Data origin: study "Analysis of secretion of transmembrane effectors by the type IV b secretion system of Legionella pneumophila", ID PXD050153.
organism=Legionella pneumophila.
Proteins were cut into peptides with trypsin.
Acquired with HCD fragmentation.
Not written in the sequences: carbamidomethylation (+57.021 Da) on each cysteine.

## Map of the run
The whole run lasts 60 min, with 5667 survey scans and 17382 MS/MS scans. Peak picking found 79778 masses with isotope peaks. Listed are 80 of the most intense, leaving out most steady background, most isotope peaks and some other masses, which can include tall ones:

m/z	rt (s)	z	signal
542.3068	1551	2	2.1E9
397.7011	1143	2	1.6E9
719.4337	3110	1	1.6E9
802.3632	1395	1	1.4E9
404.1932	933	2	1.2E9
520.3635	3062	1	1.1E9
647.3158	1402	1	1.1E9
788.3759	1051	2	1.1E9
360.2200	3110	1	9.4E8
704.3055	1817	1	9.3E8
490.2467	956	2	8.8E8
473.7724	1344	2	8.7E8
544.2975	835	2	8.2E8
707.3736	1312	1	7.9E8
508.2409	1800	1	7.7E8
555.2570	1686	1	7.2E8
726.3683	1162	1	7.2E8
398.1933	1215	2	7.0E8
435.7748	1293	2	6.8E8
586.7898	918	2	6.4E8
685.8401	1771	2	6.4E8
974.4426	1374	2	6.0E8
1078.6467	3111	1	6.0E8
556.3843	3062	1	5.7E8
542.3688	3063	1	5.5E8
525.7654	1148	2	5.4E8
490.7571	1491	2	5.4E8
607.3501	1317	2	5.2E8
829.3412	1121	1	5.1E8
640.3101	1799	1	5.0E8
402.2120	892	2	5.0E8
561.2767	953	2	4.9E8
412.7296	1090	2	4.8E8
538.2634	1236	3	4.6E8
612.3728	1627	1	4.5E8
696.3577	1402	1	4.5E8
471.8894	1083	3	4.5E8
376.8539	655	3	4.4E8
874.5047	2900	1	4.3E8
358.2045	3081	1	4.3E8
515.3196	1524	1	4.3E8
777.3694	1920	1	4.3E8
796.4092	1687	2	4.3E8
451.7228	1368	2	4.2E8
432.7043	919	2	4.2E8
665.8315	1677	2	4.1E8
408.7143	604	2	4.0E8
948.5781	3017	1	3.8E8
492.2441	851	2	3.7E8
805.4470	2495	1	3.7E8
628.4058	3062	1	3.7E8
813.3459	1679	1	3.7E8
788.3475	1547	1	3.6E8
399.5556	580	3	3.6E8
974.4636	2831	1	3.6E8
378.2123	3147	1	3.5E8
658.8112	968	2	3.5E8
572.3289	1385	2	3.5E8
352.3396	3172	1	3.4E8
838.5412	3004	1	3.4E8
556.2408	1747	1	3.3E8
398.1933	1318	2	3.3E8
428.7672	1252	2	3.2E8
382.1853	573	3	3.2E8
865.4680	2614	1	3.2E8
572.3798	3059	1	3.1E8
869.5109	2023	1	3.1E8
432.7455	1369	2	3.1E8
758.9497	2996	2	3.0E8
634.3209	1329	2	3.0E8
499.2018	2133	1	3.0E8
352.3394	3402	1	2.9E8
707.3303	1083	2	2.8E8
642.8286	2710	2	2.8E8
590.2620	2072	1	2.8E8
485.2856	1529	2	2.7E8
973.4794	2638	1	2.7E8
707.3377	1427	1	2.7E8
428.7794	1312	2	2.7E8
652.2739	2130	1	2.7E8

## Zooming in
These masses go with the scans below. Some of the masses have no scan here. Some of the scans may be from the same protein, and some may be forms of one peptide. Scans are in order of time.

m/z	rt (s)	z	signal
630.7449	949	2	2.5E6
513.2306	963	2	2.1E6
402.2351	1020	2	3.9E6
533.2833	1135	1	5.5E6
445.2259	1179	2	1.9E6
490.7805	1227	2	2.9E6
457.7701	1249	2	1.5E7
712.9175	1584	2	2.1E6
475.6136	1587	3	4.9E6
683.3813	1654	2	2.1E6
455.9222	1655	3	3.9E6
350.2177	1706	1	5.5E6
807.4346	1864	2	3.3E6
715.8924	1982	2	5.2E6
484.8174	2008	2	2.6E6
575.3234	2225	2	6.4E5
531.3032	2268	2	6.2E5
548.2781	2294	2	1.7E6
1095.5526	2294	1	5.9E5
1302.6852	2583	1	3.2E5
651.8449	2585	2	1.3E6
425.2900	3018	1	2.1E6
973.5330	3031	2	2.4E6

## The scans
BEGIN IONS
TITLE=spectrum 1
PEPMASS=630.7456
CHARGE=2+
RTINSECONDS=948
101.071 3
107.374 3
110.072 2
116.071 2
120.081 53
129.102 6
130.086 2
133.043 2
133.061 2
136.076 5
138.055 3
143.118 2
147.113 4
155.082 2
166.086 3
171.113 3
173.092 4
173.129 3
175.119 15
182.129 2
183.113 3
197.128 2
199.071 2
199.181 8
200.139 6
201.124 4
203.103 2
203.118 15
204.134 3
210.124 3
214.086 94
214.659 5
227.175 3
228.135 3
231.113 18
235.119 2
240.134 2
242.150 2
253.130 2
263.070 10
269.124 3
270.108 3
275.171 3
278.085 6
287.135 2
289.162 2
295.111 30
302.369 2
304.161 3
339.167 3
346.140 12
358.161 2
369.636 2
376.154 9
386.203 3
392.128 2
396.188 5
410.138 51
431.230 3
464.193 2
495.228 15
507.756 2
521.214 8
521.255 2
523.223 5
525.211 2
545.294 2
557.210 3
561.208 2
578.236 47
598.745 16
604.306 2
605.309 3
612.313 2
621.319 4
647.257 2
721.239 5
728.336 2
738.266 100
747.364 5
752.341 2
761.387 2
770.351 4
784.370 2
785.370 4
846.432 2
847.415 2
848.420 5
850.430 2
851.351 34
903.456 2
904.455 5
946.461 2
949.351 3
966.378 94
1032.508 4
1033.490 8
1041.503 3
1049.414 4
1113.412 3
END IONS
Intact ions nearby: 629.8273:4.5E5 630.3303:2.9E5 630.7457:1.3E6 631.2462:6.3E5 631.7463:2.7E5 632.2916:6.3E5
Fragment ions: 175.119 y1, 304.161 y2, 464.193 y3, 521.214 y4, 578.236 y5, 738.266 y6, 369.636 y6^2, 851.351 y7, 966.378 y8, 1113.412 y9, 557.210 y9^2, 295.111 b2, 410.138 b3, 523.223 b4, 287.135 y2-NH3, 561.208 y5-NH3, 721.239 y6-NH3, 949.351 y8-NH3, 1049.414 y9-CH4SO, 525.211 y9-CH4SO^2, 231.113 b2-CH4SO, 346.140 b3-CH4SO, 392.128 b3-H2O, 495.228 a4, 598.745 parent-CH4SO^2, 263.070 internal M[Oxidation]D, 376.154 internal M[Oxidation]DI, 120.081 Imm-F, 133.043 Imm-C(cam)
Top candidate: FM[Oxidation]DICGGCER - confident, 99%

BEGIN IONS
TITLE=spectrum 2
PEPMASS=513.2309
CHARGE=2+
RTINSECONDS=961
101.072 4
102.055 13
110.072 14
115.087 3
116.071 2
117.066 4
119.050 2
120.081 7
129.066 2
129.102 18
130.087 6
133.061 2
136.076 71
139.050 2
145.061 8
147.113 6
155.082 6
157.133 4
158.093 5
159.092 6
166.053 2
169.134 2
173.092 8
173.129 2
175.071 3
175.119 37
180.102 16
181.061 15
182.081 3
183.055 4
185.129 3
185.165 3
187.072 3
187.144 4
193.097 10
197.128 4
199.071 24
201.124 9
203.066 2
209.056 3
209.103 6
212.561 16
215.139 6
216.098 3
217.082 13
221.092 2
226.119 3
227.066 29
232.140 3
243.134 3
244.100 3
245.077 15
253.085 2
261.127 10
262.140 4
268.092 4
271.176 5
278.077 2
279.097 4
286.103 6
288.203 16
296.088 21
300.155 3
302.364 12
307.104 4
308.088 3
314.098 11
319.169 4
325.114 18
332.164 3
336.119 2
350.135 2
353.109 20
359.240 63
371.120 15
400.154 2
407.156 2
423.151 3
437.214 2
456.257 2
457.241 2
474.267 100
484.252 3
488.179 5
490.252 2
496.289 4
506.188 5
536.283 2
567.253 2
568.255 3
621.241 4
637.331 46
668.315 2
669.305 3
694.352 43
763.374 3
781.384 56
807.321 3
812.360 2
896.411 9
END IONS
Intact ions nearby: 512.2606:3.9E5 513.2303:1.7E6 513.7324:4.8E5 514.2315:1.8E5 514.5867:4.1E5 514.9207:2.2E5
Fragment ions: 175.119 y1, 288.203 y2, 359.240 y3, 474.267 y4, 637.331 y5, 319.169 y5^2, 694.352 y6, 781.384 y7, 896.411 y8, 245.077 b2, 158.093 y1-NH3, 271.176 y2-NH3, 456.257 y4-H2O, 457.241 y4-NH3, 763.374 y7-H2O, 227.066 b2-H2O, 314.098 b3-H2O, 371.120 b4-H2O, 102.055 a1, 217.082 a2, 117.066 internal SG-CO, 145.061 internal SG, 157.133 internal AL-CO, 175.071 internal DS-CO, 185.129 internal AL, 187.072 internal DA, 193.097 internal GY-CO, 203.066 internal DS, 221.092 internal GY, 279.097 internal YD, 300.155 internal DAL, 336.119 internal GYD, 350.135 internal YDA, 407.156 internal GYDA, 423.151 internal DSGY, 136.076 Imm-Y
Top candidate: EDSGYDALR - confident, 99%

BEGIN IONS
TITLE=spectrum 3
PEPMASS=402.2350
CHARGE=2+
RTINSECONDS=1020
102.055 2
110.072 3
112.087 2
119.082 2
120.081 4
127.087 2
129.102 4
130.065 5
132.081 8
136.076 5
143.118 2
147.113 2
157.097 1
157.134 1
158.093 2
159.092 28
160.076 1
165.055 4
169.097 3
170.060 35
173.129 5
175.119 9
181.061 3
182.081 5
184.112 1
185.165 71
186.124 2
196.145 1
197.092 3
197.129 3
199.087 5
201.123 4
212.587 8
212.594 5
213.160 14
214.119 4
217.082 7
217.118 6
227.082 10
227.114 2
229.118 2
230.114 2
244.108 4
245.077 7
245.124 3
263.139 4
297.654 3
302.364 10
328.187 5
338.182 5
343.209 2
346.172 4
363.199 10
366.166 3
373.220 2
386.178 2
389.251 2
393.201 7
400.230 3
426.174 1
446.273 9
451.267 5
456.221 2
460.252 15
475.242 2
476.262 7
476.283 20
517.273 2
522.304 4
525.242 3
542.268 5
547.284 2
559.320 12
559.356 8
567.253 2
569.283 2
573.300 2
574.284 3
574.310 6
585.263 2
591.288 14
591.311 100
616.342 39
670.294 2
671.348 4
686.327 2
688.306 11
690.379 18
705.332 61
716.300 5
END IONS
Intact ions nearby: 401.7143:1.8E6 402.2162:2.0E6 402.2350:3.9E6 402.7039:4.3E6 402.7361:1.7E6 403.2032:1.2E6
Fragment ions: 175.119 y1, 363.199 y3, 476.283 y4, 591.311 y5, 690.379 y6, 213.160 b2, 328.187 b3, 158.093 y1-NH3, 245.124 y2-NH3, 346.172 y3-NH3, 573.300 y5-H2O, 574.284 y5-NH3, 185.165 a2, 112.087 Imm-R-NH3
Top candidate: LVDITSR - fairly confident, 85%; else none of these - doubtful, 15%

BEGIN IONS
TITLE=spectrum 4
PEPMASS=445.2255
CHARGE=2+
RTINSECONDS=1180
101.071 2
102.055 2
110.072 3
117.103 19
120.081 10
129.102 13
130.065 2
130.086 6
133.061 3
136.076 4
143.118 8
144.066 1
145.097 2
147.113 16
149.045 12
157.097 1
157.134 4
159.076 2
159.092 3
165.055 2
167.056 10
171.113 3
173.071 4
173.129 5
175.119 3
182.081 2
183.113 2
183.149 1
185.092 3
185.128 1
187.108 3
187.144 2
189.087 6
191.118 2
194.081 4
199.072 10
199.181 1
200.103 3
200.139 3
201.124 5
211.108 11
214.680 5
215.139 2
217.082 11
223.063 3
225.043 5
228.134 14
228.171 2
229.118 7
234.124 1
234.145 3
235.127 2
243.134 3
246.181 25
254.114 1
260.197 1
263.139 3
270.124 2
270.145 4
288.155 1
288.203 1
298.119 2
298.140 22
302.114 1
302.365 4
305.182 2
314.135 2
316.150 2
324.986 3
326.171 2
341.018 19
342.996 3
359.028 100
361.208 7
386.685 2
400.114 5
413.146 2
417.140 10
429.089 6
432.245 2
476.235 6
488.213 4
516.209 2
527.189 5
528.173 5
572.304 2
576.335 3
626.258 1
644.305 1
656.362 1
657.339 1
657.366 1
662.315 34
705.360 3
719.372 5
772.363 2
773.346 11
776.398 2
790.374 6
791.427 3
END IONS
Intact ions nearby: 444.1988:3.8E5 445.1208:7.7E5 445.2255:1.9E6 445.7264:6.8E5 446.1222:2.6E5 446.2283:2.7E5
Fragment ions: 147.113 y1, 246.181 y2, 361.208 y3, 476.235 y4, 662.315 y5, 790.374 y6, 228.134 b2, 129.102 y1-H2O, 130.086 y1-NH3, 228.171 y2-H2O, 644.305 y5-H2O, 772.363 y6-H2O, 773.346 y6-NH3, 386.685 y6-H2O^2, 211.108 b2-NH3, 626.258 b5-H2O, 200.139 a2, 417.140 internal WDD, 516.209 internal WDDV, 101.071 Imm-Q, 159.092 Imm-W
Top candidate: VQWDDVK - confident, 99%

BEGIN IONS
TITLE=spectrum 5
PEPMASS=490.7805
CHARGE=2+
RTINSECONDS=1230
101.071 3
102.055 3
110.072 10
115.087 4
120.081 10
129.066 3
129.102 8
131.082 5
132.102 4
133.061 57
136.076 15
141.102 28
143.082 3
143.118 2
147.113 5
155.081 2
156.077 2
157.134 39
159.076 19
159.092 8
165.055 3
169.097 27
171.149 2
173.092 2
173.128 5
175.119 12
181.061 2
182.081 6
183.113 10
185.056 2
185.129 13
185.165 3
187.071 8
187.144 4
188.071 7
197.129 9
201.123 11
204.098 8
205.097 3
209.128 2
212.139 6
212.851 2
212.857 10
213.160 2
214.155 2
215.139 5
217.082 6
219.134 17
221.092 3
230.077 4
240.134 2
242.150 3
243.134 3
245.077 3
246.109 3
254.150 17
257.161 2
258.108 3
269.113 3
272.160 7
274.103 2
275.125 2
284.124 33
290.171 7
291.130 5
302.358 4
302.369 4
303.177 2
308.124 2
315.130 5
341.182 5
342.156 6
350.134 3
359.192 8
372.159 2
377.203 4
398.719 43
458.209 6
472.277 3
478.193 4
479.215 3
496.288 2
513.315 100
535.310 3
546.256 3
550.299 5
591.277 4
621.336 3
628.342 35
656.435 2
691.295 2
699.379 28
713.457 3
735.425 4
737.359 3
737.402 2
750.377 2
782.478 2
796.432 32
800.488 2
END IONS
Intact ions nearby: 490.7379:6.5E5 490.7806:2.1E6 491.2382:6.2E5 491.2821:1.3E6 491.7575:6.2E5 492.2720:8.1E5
Fragment ions: 175.119 y1, 303.177 y2, 513.315 y4, 257.161 y4^2, 628.342 y5, 699.379 y6, 796.432 y7, 398.719 y7^2, 185.129 b2, 496.288 y4-NH3, 157.134 a2, 284.124 internal PAD, 101.071 Imm-Q
Top candidate: ALPADPIQR - confident, 99%

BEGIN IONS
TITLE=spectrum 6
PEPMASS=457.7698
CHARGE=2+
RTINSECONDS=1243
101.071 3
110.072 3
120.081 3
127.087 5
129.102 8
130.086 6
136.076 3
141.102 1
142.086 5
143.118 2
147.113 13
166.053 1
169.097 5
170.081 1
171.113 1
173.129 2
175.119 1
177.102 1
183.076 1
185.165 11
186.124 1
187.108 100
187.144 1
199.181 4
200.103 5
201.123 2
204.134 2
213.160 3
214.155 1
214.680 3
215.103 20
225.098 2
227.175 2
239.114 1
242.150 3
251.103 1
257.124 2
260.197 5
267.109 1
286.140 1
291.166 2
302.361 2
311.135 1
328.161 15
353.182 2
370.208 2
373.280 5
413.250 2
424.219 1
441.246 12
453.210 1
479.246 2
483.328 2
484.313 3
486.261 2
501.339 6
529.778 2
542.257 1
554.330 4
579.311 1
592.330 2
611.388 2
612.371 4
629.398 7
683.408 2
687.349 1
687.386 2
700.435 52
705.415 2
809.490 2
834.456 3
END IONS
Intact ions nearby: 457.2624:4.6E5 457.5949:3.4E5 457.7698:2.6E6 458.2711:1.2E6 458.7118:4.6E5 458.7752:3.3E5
Fragment ions: 147.113 y1, 260.197 y2, 373.280 y3, 501.339 y4, 629.398 y5, 700.435 y6, 215.103 b2, 286.140 b3, 542.257 b5, 129.102 y1-H2O, 130.086 y1-NH3, 483.328 y4-H2O, 484.313 y4-NH3, 612.371 y5-NH3, 683.408 y6-NH3, 187.108 a2, 143.118 internal VA-CO, 171.113 internal VA, 199.181 internal II-CO, 200.103 internal AQ, 214.155 internal QI-CO, 227.175 internal II, 242.150 internal QI, 257.124 internal QQ, 328.161 internal AQQ, 370.208 internal QQI, 441.246 internal AQQI, 101.071 Imm-Q
Top candidate: DVAQQIIK - confident, 99%

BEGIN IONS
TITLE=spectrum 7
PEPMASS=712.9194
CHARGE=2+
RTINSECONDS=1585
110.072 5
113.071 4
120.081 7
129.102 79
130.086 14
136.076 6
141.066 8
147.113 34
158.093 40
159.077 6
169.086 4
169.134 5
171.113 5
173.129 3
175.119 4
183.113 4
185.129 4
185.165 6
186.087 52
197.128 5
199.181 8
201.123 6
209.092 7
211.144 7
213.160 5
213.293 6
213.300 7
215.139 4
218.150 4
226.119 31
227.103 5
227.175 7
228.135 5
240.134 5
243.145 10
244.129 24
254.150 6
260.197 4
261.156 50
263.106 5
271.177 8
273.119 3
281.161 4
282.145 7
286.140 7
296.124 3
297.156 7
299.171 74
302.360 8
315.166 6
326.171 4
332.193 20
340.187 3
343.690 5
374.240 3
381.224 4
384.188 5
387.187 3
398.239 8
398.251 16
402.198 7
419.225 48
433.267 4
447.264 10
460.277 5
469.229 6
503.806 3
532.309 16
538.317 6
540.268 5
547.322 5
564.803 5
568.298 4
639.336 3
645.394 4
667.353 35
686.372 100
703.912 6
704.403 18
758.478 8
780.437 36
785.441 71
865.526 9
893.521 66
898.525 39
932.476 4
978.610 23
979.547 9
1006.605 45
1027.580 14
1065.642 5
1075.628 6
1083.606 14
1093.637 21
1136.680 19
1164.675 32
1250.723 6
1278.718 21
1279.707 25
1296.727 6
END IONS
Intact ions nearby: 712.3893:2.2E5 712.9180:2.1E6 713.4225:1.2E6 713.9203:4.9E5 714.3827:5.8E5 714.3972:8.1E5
Fragment ions: 147.113 y1, 261.156 y2, 332.193 y3, 419.225 y4, 532.309 y5, 645.394 y6, 758.478 y7, 1027.580 y10, 398.251 b4, 667.353 b7, 780.437 b8, 893.521 b9, 447.264 b9^2, 1006.605 b10, 503.806 b10^2, 1093.637 b11, 547.322 b11^2, 1164.675 b12, 1278.718 b13, 129.102 y1-H2O, 130.086 y1-NH3, 243.145 y2-H2O, 244.129 y2-NH3, 315.166 y3-NH3, 402.198 y4-NH3, 381.224 b4-NH3, 1075.628 b11-H2O, 538.317 b11-H2O^2, 865.526 a9, 978.610 a10, 1065.642 a11, 1136.680 a12, 1250.723 a13, 703.912 parent-H2O^2, 704.403 parent-NH3^2, 273.119 internal SAN, 286.140 internal GDI
Top candidate: AGLRPGDIIISANK - confident, 99%

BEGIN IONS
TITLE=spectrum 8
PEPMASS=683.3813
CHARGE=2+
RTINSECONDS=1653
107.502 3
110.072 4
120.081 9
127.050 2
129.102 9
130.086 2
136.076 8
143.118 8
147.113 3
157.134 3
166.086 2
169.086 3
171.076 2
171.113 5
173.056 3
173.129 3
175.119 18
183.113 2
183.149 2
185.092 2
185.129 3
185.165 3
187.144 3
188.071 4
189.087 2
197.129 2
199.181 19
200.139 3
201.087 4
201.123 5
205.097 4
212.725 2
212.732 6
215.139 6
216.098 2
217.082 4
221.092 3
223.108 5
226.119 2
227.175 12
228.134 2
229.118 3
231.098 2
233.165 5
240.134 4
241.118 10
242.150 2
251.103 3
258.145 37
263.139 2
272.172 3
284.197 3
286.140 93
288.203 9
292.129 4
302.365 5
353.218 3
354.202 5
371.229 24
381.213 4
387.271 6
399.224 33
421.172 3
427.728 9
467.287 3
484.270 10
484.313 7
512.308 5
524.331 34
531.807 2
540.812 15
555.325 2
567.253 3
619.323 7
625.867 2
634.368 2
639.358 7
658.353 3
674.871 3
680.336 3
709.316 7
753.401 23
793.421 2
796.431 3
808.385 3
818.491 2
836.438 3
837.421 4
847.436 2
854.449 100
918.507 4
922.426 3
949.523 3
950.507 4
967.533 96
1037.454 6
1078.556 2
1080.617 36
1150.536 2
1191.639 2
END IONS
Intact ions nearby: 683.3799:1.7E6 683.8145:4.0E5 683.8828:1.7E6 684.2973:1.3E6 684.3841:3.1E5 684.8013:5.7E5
Fragment ions: 175.119 y1, 288.203 y2, 387.271 y3, 524.331 y4, 639.358 y5, 753.401 y6, 854.449 y7, 427.728 y7^2, 967.533 y8, 484.270 y8^2, 1080.617 y9, 540.812 y9^2, 625.867 y11^2, 173.056 b2, 286.140 b3, 399.224 b4, 512.308 b5, 1078.556 b10, 1191.639 b11, 836.438 y7-H2O, 837.421 y7-NH3, 949.523 y8-H2O, 950.507 y8-NH3, 531.807 y9-H2O^2, 381.213 b4-H2O, 258.145 a3, 371.229 a4, 484.313 a5, 674.871 parent-NH3^2, 143.118 internal GI-CO, 171.113 internal GI, 187.144 internal IT-CO, 197.129 internal IT-H2O, 199.181 internal II-CO, 215.139 internal IT, 216.098 internal TN, 227.175 internal II, 284.197 internal GII, 110.072 Imm-H
Top candidate: N[Deamidated]GIIITNDHVIR - confident, 99%

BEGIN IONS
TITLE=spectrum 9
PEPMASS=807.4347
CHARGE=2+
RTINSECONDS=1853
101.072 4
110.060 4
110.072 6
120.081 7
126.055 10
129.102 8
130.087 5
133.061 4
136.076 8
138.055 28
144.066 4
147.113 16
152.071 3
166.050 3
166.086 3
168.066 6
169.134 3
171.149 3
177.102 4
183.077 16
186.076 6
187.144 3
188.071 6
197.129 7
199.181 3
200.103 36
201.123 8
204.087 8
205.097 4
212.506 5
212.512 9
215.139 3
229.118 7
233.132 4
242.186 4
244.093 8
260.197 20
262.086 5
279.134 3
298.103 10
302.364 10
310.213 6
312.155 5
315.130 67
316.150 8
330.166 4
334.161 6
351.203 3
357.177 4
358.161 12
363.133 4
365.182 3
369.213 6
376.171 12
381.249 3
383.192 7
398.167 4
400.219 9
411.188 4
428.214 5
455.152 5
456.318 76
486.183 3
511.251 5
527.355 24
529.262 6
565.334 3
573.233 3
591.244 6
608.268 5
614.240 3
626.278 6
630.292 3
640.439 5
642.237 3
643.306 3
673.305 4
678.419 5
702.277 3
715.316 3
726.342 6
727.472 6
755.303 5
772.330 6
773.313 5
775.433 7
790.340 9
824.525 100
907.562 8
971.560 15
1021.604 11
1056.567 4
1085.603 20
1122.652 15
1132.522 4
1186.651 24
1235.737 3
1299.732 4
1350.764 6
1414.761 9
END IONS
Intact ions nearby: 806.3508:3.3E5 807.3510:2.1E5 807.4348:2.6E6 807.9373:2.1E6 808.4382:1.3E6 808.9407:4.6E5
Fragment ions: 147.113 y1, 260.197 y2, 456.318 y4, 527.355 y5, 640.439 y6, 727.472 y7, 824.525 y8, 971.560 y9, 1085.603 y10, 1186.651 y11, 1299.732 y12, 1414.761 y13, 200.103 b2, 315.130 b3, 428.214 b4, 529.262 b5, 643.306 b6, 790.340 b7, 129.102 y1-H2O, 130.087 y1-NH3, 242.186 y2-H2O, 907.562 y9-CH4SO, 1021.604 y10-CH4SO, 1122.652 y11-CH4SO, 1235.737 y12-CH4SO, 1350.764 y13-CH4SO, 183.077 b2-NH3, 298.103 b3-NH3, 411.188 b4-NH3, 511.251 b5-H2O, 626.278 b6-NH3, 726.342 b7-CH4SO, 772.330 b7-H2O, 773.313 b7-NH3, 400.219 a4, 775.433 parent-CH4SO^2, 169.134 internal PV-CO, 187.144 internal LT-CO, 197.129 internal PV, 201.123 internal SL, 215.139 internal LT, 229.118 internal DL, 244.093 internal QD, 262.086 internal NM[Oxidation], 310.213 internal PVL, 312.155 internal DLT-H2O, 330.166 internal DLT, 357.177 internal QDL, 363.133 internal TNM[Oxidation], 369.213 internal PSLA, 381.249 internal LAPV, 565.334 internal PSLAPV, 101.072 Imm-Q
Top candidate: AQDLTNM[Oxidation]PSLAPVLK - confident, 99%

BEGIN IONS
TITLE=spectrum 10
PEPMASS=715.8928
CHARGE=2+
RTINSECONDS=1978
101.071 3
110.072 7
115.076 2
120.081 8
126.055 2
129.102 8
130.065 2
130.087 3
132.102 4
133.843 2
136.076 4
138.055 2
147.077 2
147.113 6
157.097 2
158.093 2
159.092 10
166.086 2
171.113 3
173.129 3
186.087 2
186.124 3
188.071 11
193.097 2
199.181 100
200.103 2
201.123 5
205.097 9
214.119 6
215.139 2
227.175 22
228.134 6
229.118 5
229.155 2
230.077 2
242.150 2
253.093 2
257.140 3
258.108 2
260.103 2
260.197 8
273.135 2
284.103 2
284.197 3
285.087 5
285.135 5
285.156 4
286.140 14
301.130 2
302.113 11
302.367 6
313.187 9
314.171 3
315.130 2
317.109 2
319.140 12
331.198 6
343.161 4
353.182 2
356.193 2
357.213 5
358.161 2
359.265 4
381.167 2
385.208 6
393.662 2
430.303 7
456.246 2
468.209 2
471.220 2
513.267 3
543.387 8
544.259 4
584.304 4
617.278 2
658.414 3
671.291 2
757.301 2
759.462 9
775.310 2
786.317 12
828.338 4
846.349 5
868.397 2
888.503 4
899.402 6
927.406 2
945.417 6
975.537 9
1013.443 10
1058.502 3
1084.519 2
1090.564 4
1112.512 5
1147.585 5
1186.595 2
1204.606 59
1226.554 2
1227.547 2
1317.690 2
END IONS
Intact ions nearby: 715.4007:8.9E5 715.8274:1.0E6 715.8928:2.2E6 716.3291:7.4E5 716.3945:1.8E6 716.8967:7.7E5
Fragment ions: 147.113 y1, 260.197 y2, 359.265 y3, 430.303 y4, 543.387 y5, 658.414 y6, 759.462 y7, 888.503 y8, 975.537 y9, 1090.564 y10, 1147.585 y11, 1204.606 y12, 1317.690 y13, 227.175 b2, 284.197 b3, 456.246 b5, 129.102 y1-H2O, 130.087 y1-NH3, 1186.595 y12-H2O, 199.181 a2, 171.113 internal IG, 201.123 internal DL-CO, 228.134 internal IGG, 229.118 internal DL, 230.077 internal GGD, 317.109 internal GGDS, 343.161 internal IGGD
Top candidate: LIGGDSETDLAVLK - confident, 99%

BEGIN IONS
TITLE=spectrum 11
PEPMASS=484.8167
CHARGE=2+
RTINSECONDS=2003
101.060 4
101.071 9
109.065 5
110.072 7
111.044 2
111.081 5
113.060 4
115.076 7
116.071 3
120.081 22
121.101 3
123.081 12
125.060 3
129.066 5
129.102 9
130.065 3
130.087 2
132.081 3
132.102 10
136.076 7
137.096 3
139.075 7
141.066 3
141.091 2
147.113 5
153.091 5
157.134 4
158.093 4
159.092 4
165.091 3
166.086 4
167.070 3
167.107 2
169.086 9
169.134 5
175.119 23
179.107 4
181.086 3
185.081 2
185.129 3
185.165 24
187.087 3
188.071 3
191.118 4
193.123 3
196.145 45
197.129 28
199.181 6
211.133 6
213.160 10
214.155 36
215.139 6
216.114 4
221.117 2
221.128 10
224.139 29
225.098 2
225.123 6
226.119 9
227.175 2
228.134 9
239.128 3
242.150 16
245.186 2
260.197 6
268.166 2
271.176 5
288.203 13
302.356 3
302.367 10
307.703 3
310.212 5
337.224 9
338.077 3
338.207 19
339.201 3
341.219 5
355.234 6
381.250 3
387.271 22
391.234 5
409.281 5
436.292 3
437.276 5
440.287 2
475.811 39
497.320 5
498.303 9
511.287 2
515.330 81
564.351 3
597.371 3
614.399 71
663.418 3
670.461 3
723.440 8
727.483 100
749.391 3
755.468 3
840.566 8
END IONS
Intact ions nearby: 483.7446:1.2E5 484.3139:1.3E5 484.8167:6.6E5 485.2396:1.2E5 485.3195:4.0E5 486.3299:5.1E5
Fragment ions: 175.119 y1, 288.203 y2, 387.271 y3, 515.330 y4, 614.399 y5, 307.703 y5^2, 727.483 y6, 840.566 y7, 242.150 b2, 355.234 b3, 158.093 y1-NH3, 271.176 y2-NH3, 497.320 y4-H2O, 498.303 y4-NH3, 597.371 y5-NH3, 224.139 b2-H2O, 225.123 b2-NH3, 337.224 b3-H2O, 338.207 b3-NH3, 436.292 b4-H2O, 437.276 b4-NH3, 564.351 b5-H2O, 663.418 b6-H2O, 101.071 a1, 214.155 a2, 475.811 parent-H2O^2, 185.165 internal LV-CO, 199.181 internal LL-CO, 213.160 internal LV, 227.175 internal LL, 228.134 internal VQ, 341.219 internal LVQ, 440.287 internal LVQV
Top candidate: QLLVQVLR - confident, 99%

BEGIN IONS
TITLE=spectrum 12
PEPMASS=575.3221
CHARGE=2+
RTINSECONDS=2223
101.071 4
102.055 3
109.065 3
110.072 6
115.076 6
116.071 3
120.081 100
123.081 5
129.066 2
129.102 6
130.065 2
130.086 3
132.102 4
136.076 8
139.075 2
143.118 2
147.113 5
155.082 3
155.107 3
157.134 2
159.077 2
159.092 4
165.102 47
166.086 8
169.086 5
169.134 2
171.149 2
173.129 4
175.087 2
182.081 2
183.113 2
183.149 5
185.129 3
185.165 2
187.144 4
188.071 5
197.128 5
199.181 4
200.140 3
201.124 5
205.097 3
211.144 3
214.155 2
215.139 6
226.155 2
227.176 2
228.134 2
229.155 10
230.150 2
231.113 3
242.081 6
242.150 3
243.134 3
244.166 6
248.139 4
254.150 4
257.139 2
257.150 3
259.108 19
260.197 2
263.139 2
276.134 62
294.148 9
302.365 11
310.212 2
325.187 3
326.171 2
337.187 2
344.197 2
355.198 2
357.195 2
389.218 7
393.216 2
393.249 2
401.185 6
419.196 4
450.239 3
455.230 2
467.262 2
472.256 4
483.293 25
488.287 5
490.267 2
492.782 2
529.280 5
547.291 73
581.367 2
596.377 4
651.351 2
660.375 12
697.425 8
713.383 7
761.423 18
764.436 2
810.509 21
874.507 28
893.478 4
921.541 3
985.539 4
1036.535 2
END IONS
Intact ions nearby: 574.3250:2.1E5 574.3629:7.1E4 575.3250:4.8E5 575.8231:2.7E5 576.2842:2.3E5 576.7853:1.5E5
Fragment ions: 147.113 y1, 294.148 y2, 393.216 y3, 450.239 y4, 547.291 y5, 660.375 y6, 761.423 y7, 874.507 y8, 276.134 b2, 389.218 b3, 490.267 b4, 129.102 y1-H2O, 130.086 y1-NH3, 230.150 y2-CH4SO, 483.293 y5-CH4SO, 596.377 y6-CH4SO, 697.425 y7-CH4SO, 810.509 y8-CH4SO, 985.539 y9-NH3, 492.782 y9-H2O^2, 259.108 b2-NH3, 472.256 b4-H2O, 248.139 a2, 155.082 internal PG, 183.149 internal LP-CO, 187.144 internal LT-CO, 197.128 internal LT-H2O, 211.144 internal LP, 214.155 internal QL-CO, 215.139 internal LT, 242.150 internal QL, 254.150 internal PGV, 401.185 internal PGVM[Oxidation], 101.071 Imm-Q, 120.081 Imm-F
Top candidate: FQLTLPGVM[Oxidation]K - confident, 99%

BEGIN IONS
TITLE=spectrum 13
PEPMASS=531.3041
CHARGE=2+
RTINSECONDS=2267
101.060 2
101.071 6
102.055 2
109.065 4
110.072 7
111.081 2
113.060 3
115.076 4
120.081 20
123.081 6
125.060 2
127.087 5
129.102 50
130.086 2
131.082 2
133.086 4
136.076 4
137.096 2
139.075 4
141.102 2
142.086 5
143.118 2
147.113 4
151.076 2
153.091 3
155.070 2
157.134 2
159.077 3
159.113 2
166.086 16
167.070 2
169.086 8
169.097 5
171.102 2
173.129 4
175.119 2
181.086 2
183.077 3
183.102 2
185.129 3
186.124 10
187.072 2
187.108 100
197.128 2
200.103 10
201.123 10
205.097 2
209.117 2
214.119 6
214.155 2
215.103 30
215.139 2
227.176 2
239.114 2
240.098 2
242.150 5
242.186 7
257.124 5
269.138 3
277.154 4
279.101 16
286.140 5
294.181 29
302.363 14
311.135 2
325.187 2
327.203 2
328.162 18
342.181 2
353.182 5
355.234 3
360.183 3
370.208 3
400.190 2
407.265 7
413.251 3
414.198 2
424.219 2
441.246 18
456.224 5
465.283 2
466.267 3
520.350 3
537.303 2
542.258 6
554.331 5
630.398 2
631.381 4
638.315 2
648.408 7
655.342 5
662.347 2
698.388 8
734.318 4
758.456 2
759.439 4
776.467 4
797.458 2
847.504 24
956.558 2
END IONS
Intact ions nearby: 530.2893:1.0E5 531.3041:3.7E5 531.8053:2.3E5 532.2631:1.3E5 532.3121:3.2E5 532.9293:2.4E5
Compared with scan 6, the neutral mass is about 147.07 Da heavier. The peaks in common include scan 6's b2, b3 and b5. Moved by the same mass: that scan's y1 to 294.181 (y2 here), y2 to 407.265 (y3 here), y3 to 520.350 (y4 here), y4 to 648.408 (y5 here), y5 to 776.467 (y6 here).
Fragment ions: 166.086 y1, 294.181 y2, 407.265 y3, 520.350 y4, 648.408 y5, 776.467 y6, 847.504 y7, 215.103 b2, 286.140 b3, 414.198 b4, 542.258 b5, 655.342 b6, 277.154 y2-NH3, 631.381 y5-NH3, 759.439 y6-NH3, 638.315 b6-NH3, 187.108 a2, 200.103 internal AQ, 214.155 internal QI-CO, 227.176 internal II, 242.150 internal QI, 242.186 internal IK, 257.124 internal QQ, 328.162 internal AQQ, 355.234 internal QII, 370.208 internal QQI, 441.246 internal AQQI, 101.071 Imm-Q, 120.081 Imm-F
Top candidate: DVAQQIIKF - confident, 99%

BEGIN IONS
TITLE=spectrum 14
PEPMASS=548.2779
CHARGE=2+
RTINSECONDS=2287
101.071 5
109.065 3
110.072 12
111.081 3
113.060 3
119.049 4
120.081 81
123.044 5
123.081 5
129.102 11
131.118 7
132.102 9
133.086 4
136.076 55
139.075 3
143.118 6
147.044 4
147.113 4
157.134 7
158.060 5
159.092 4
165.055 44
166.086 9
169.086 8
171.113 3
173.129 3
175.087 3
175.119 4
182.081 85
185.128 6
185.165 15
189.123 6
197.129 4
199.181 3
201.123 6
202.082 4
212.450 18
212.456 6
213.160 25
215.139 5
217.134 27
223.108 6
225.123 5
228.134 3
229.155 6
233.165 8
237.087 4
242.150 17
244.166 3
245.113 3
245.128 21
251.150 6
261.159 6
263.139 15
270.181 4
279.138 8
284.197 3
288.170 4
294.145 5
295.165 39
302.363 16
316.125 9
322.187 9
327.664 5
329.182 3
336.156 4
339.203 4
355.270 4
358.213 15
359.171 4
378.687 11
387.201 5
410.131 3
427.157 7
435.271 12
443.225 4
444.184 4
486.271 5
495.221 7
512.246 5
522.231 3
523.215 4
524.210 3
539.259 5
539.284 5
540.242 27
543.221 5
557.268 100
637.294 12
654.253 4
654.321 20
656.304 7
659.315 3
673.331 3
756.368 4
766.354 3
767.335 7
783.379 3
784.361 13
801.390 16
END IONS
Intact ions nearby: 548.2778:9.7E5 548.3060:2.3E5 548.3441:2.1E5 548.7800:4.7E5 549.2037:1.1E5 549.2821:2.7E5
Fragment ions: 182.081 y1, 295.165 y2, 539.284 y4, 242.150 b2, 329.182 b3, 443.225 b4, 557.268 b5, 654.321 b6, 801.390 b7, 225.123 b2-NH3, 539.259 b5-H2O, 540.242 b5-NH3, 637.294 b6-NH3, 783.379 b7-H2O, 784.361 b7-NH3, 202.082 internal SN, 217.134 internal PF-CO, 233.165 internal FL-CO, 245.128 internal PF, 261.159 internal FL, 316.125 internal SNN, 358.213 internal PFL, 359.171 internal NPF, 444.184 internal QSNN, 101.071 Imm-Q, 120.081 Imm-F, 136.076 Imm-Y
Top candidate: LQSNNPFLY - confident, 99%

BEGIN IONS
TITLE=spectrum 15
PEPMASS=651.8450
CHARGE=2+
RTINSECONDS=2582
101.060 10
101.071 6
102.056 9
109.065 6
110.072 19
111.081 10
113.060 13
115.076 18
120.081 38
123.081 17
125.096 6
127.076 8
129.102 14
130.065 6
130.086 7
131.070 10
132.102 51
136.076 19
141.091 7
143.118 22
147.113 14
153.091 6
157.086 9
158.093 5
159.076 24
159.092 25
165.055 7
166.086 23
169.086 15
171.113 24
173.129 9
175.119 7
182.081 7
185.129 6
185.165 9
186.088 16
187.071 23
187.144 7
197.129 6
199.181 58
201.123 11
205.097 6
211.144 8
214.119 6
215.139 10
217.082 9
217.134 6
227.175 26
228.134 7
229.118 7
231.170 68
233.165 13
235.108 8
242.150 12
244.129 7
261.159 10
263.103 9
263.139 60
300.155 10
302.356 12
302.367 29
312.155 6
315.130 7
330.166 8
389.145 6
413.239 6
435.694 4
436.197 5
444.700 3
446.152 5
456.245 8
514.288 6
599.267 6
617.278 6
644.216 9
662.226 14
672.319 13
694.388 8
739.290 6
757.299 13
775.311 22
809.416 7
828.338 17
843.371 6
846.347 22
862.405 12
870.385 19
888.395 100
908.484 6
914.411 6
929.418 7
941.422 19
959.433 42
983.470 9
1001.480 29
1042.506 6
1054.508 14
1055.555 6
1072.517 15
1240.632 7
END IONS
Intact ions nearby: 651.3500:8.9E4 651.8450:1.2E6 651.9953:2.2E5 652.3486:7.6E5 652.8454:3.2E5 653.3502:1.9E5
Relative to scan 10, this peptide measures about 128.10 Da lighter. The peaks in common include scan 10's b2 and b5. Shifted by that mass: scan 10's y2 to 132.102 (y1 here), y3 to 231.170 (y2 here).
Fragment ions: 132.102 y1, 231.170 y2, 227.175 b2, 456.245 b5, 672.319 b7, 888.395 b9, 1001.480 b10, 1072.517 b11, 870.385 b9-H2O, 983.470 b10-H2O, 1054.508 b11-H2O, 199.181 a2, 228.134 internal IGG, 300.155 internal DLA, 312.155 internal TDL-H2O, 330.166 internal TDL, 102.056 Imm-E
Top candidate: LIGGDSETDLAVL - confident, 99%

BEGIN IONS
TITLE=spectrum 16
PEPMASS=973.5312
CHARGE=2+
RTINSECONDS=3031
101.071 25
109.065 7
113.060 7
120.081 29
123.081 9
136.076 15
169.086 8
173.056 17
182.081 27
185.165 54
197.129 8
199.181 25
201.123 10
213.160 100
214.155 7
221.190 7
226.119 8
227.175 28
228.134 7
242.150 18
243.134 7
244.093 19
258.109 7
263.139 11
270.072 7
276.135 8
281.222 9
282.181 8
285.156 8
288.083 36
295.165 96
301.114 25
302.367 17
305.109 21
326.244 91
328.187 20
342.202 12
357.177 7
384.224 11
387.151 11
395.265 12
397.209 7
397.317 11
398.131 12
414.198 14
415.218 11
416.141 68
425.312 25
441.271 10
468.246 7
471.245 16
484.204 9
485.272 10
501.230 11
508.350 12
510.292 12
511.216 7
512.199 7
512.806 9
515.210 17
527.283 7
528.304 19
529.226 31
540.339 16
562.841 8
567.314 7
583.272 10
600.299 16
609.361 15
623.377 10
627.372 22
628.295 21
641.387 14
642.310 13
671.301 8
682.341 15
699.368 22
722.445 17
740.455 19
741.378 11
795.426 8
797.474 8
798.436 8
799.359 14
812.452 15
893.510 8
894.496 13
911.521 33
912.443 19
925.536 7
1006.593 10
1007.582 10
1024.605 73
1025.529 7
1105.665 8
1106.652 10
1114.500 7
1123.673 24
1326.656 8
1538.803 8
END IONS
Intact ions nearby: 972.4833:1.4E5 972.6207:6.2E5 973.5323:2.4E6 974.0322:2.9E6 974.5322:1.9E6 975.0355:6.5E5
Fragment ions: no assignments
Top candidate: unknown

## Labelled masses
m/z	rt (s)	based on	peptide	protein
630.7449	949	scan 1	FM[Oxidation]DICGGCER	Bestrophin, RFP-TM, chloride channel (A0AAN5T1N3)
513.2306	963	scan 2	EDSGYDALR	Zinc metalloproteinase (P21347)
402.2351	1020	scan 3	LVDITSR	peptidoglycan lytic exotransglycosylase (A0AAN5PDT8)
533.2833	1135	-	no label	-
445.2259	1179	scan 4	VQWDDVK	Zinc metalloproteinase (P21347)
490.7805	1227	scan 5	ALPADPIQR	peptidoglycan lytic exotransglycosylase (A0AAN5PDT8)
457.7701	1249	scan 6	DVAQQIIK	Do family serine endopeptidase (A0AAN5PFR8)
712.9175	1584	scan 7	AGLRPGDIIISANK	Do family serine endopeptidase (A0AAN5PFR8)
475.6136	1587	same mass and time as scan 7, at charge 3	AGLRPGDIIISANK	Do family serine endopeptidase (A0AAN5PFR8)
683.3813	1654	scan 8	N[Deamidated]GIIITNDHVIR	Do family serine endopeptidase (A0AAN5PFR8)
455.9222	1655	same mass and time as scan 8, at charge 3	N[Deamidated]GIIITNDHVIR	Do family serine endopeptidase (A0AAN5PFR8)
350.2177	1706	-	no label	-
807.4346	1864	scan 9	AQDLTNM[Oxidation]PSLAPVLK	Do family serine endopeptidase (A0AAN5PFR8)
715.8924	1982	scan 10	LIGGDSETDLAVLK	Do family serine endopeptidase (A0AAN5PFR8)
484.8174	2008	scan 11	QLLVQVLR	Do family serine endopeptidase (A0AAN5PFR8)
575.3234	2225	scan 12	FQLTLPGVM[Oxidation]K	Zinc metalloproteinase (P21347)
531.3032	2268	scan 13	DVAQQIIKF	Do family serine endopeptidase (A0AAN5PFR8)
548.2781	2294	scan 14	LQSNNPFLY	Do family serine endopeptidase (A0AAN5PFR8)
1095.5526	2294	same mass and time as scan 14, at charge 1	LQSNNPFLY	Do family serine endopeptidase (A0AAN5PFR8)
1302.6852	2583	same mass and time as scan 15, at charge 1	LIGGDSETDLAVL	Do family serine endopeptidase (A0AAN5PFR8)
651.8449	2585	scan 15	LIGGDSETDLAVL	Do family serine endopeptidase (A0AAN5PFR8)
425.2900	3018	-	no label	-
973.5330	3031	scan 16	no label	-

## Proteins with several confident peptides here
- Scans 2, 4 and 12: 3 peptides of Zinc metalloproteinase (P21347). These scans cover residues 42-51, 200-206 and 430-438 of its 543 residues.
- Scans 3 and 5: 2 peptides of peptidoglycan lytic exotransglycosylase (JBJ86_00200, A0AAN5PDT8). These scans cover residues 20-28 and 35-41 of its 457 residues.
- Scans 6, 7, 8, 9, 10, 11, 13, 14 and 15: 9 peptides of Do family serine endopeptidase (JBJ86_02010, A0AAN5PFR8). These scans cover residues 31-45, 103-114, 133-146, 259-267, 375-383, 417-430 and 449-456 of its 466 residues.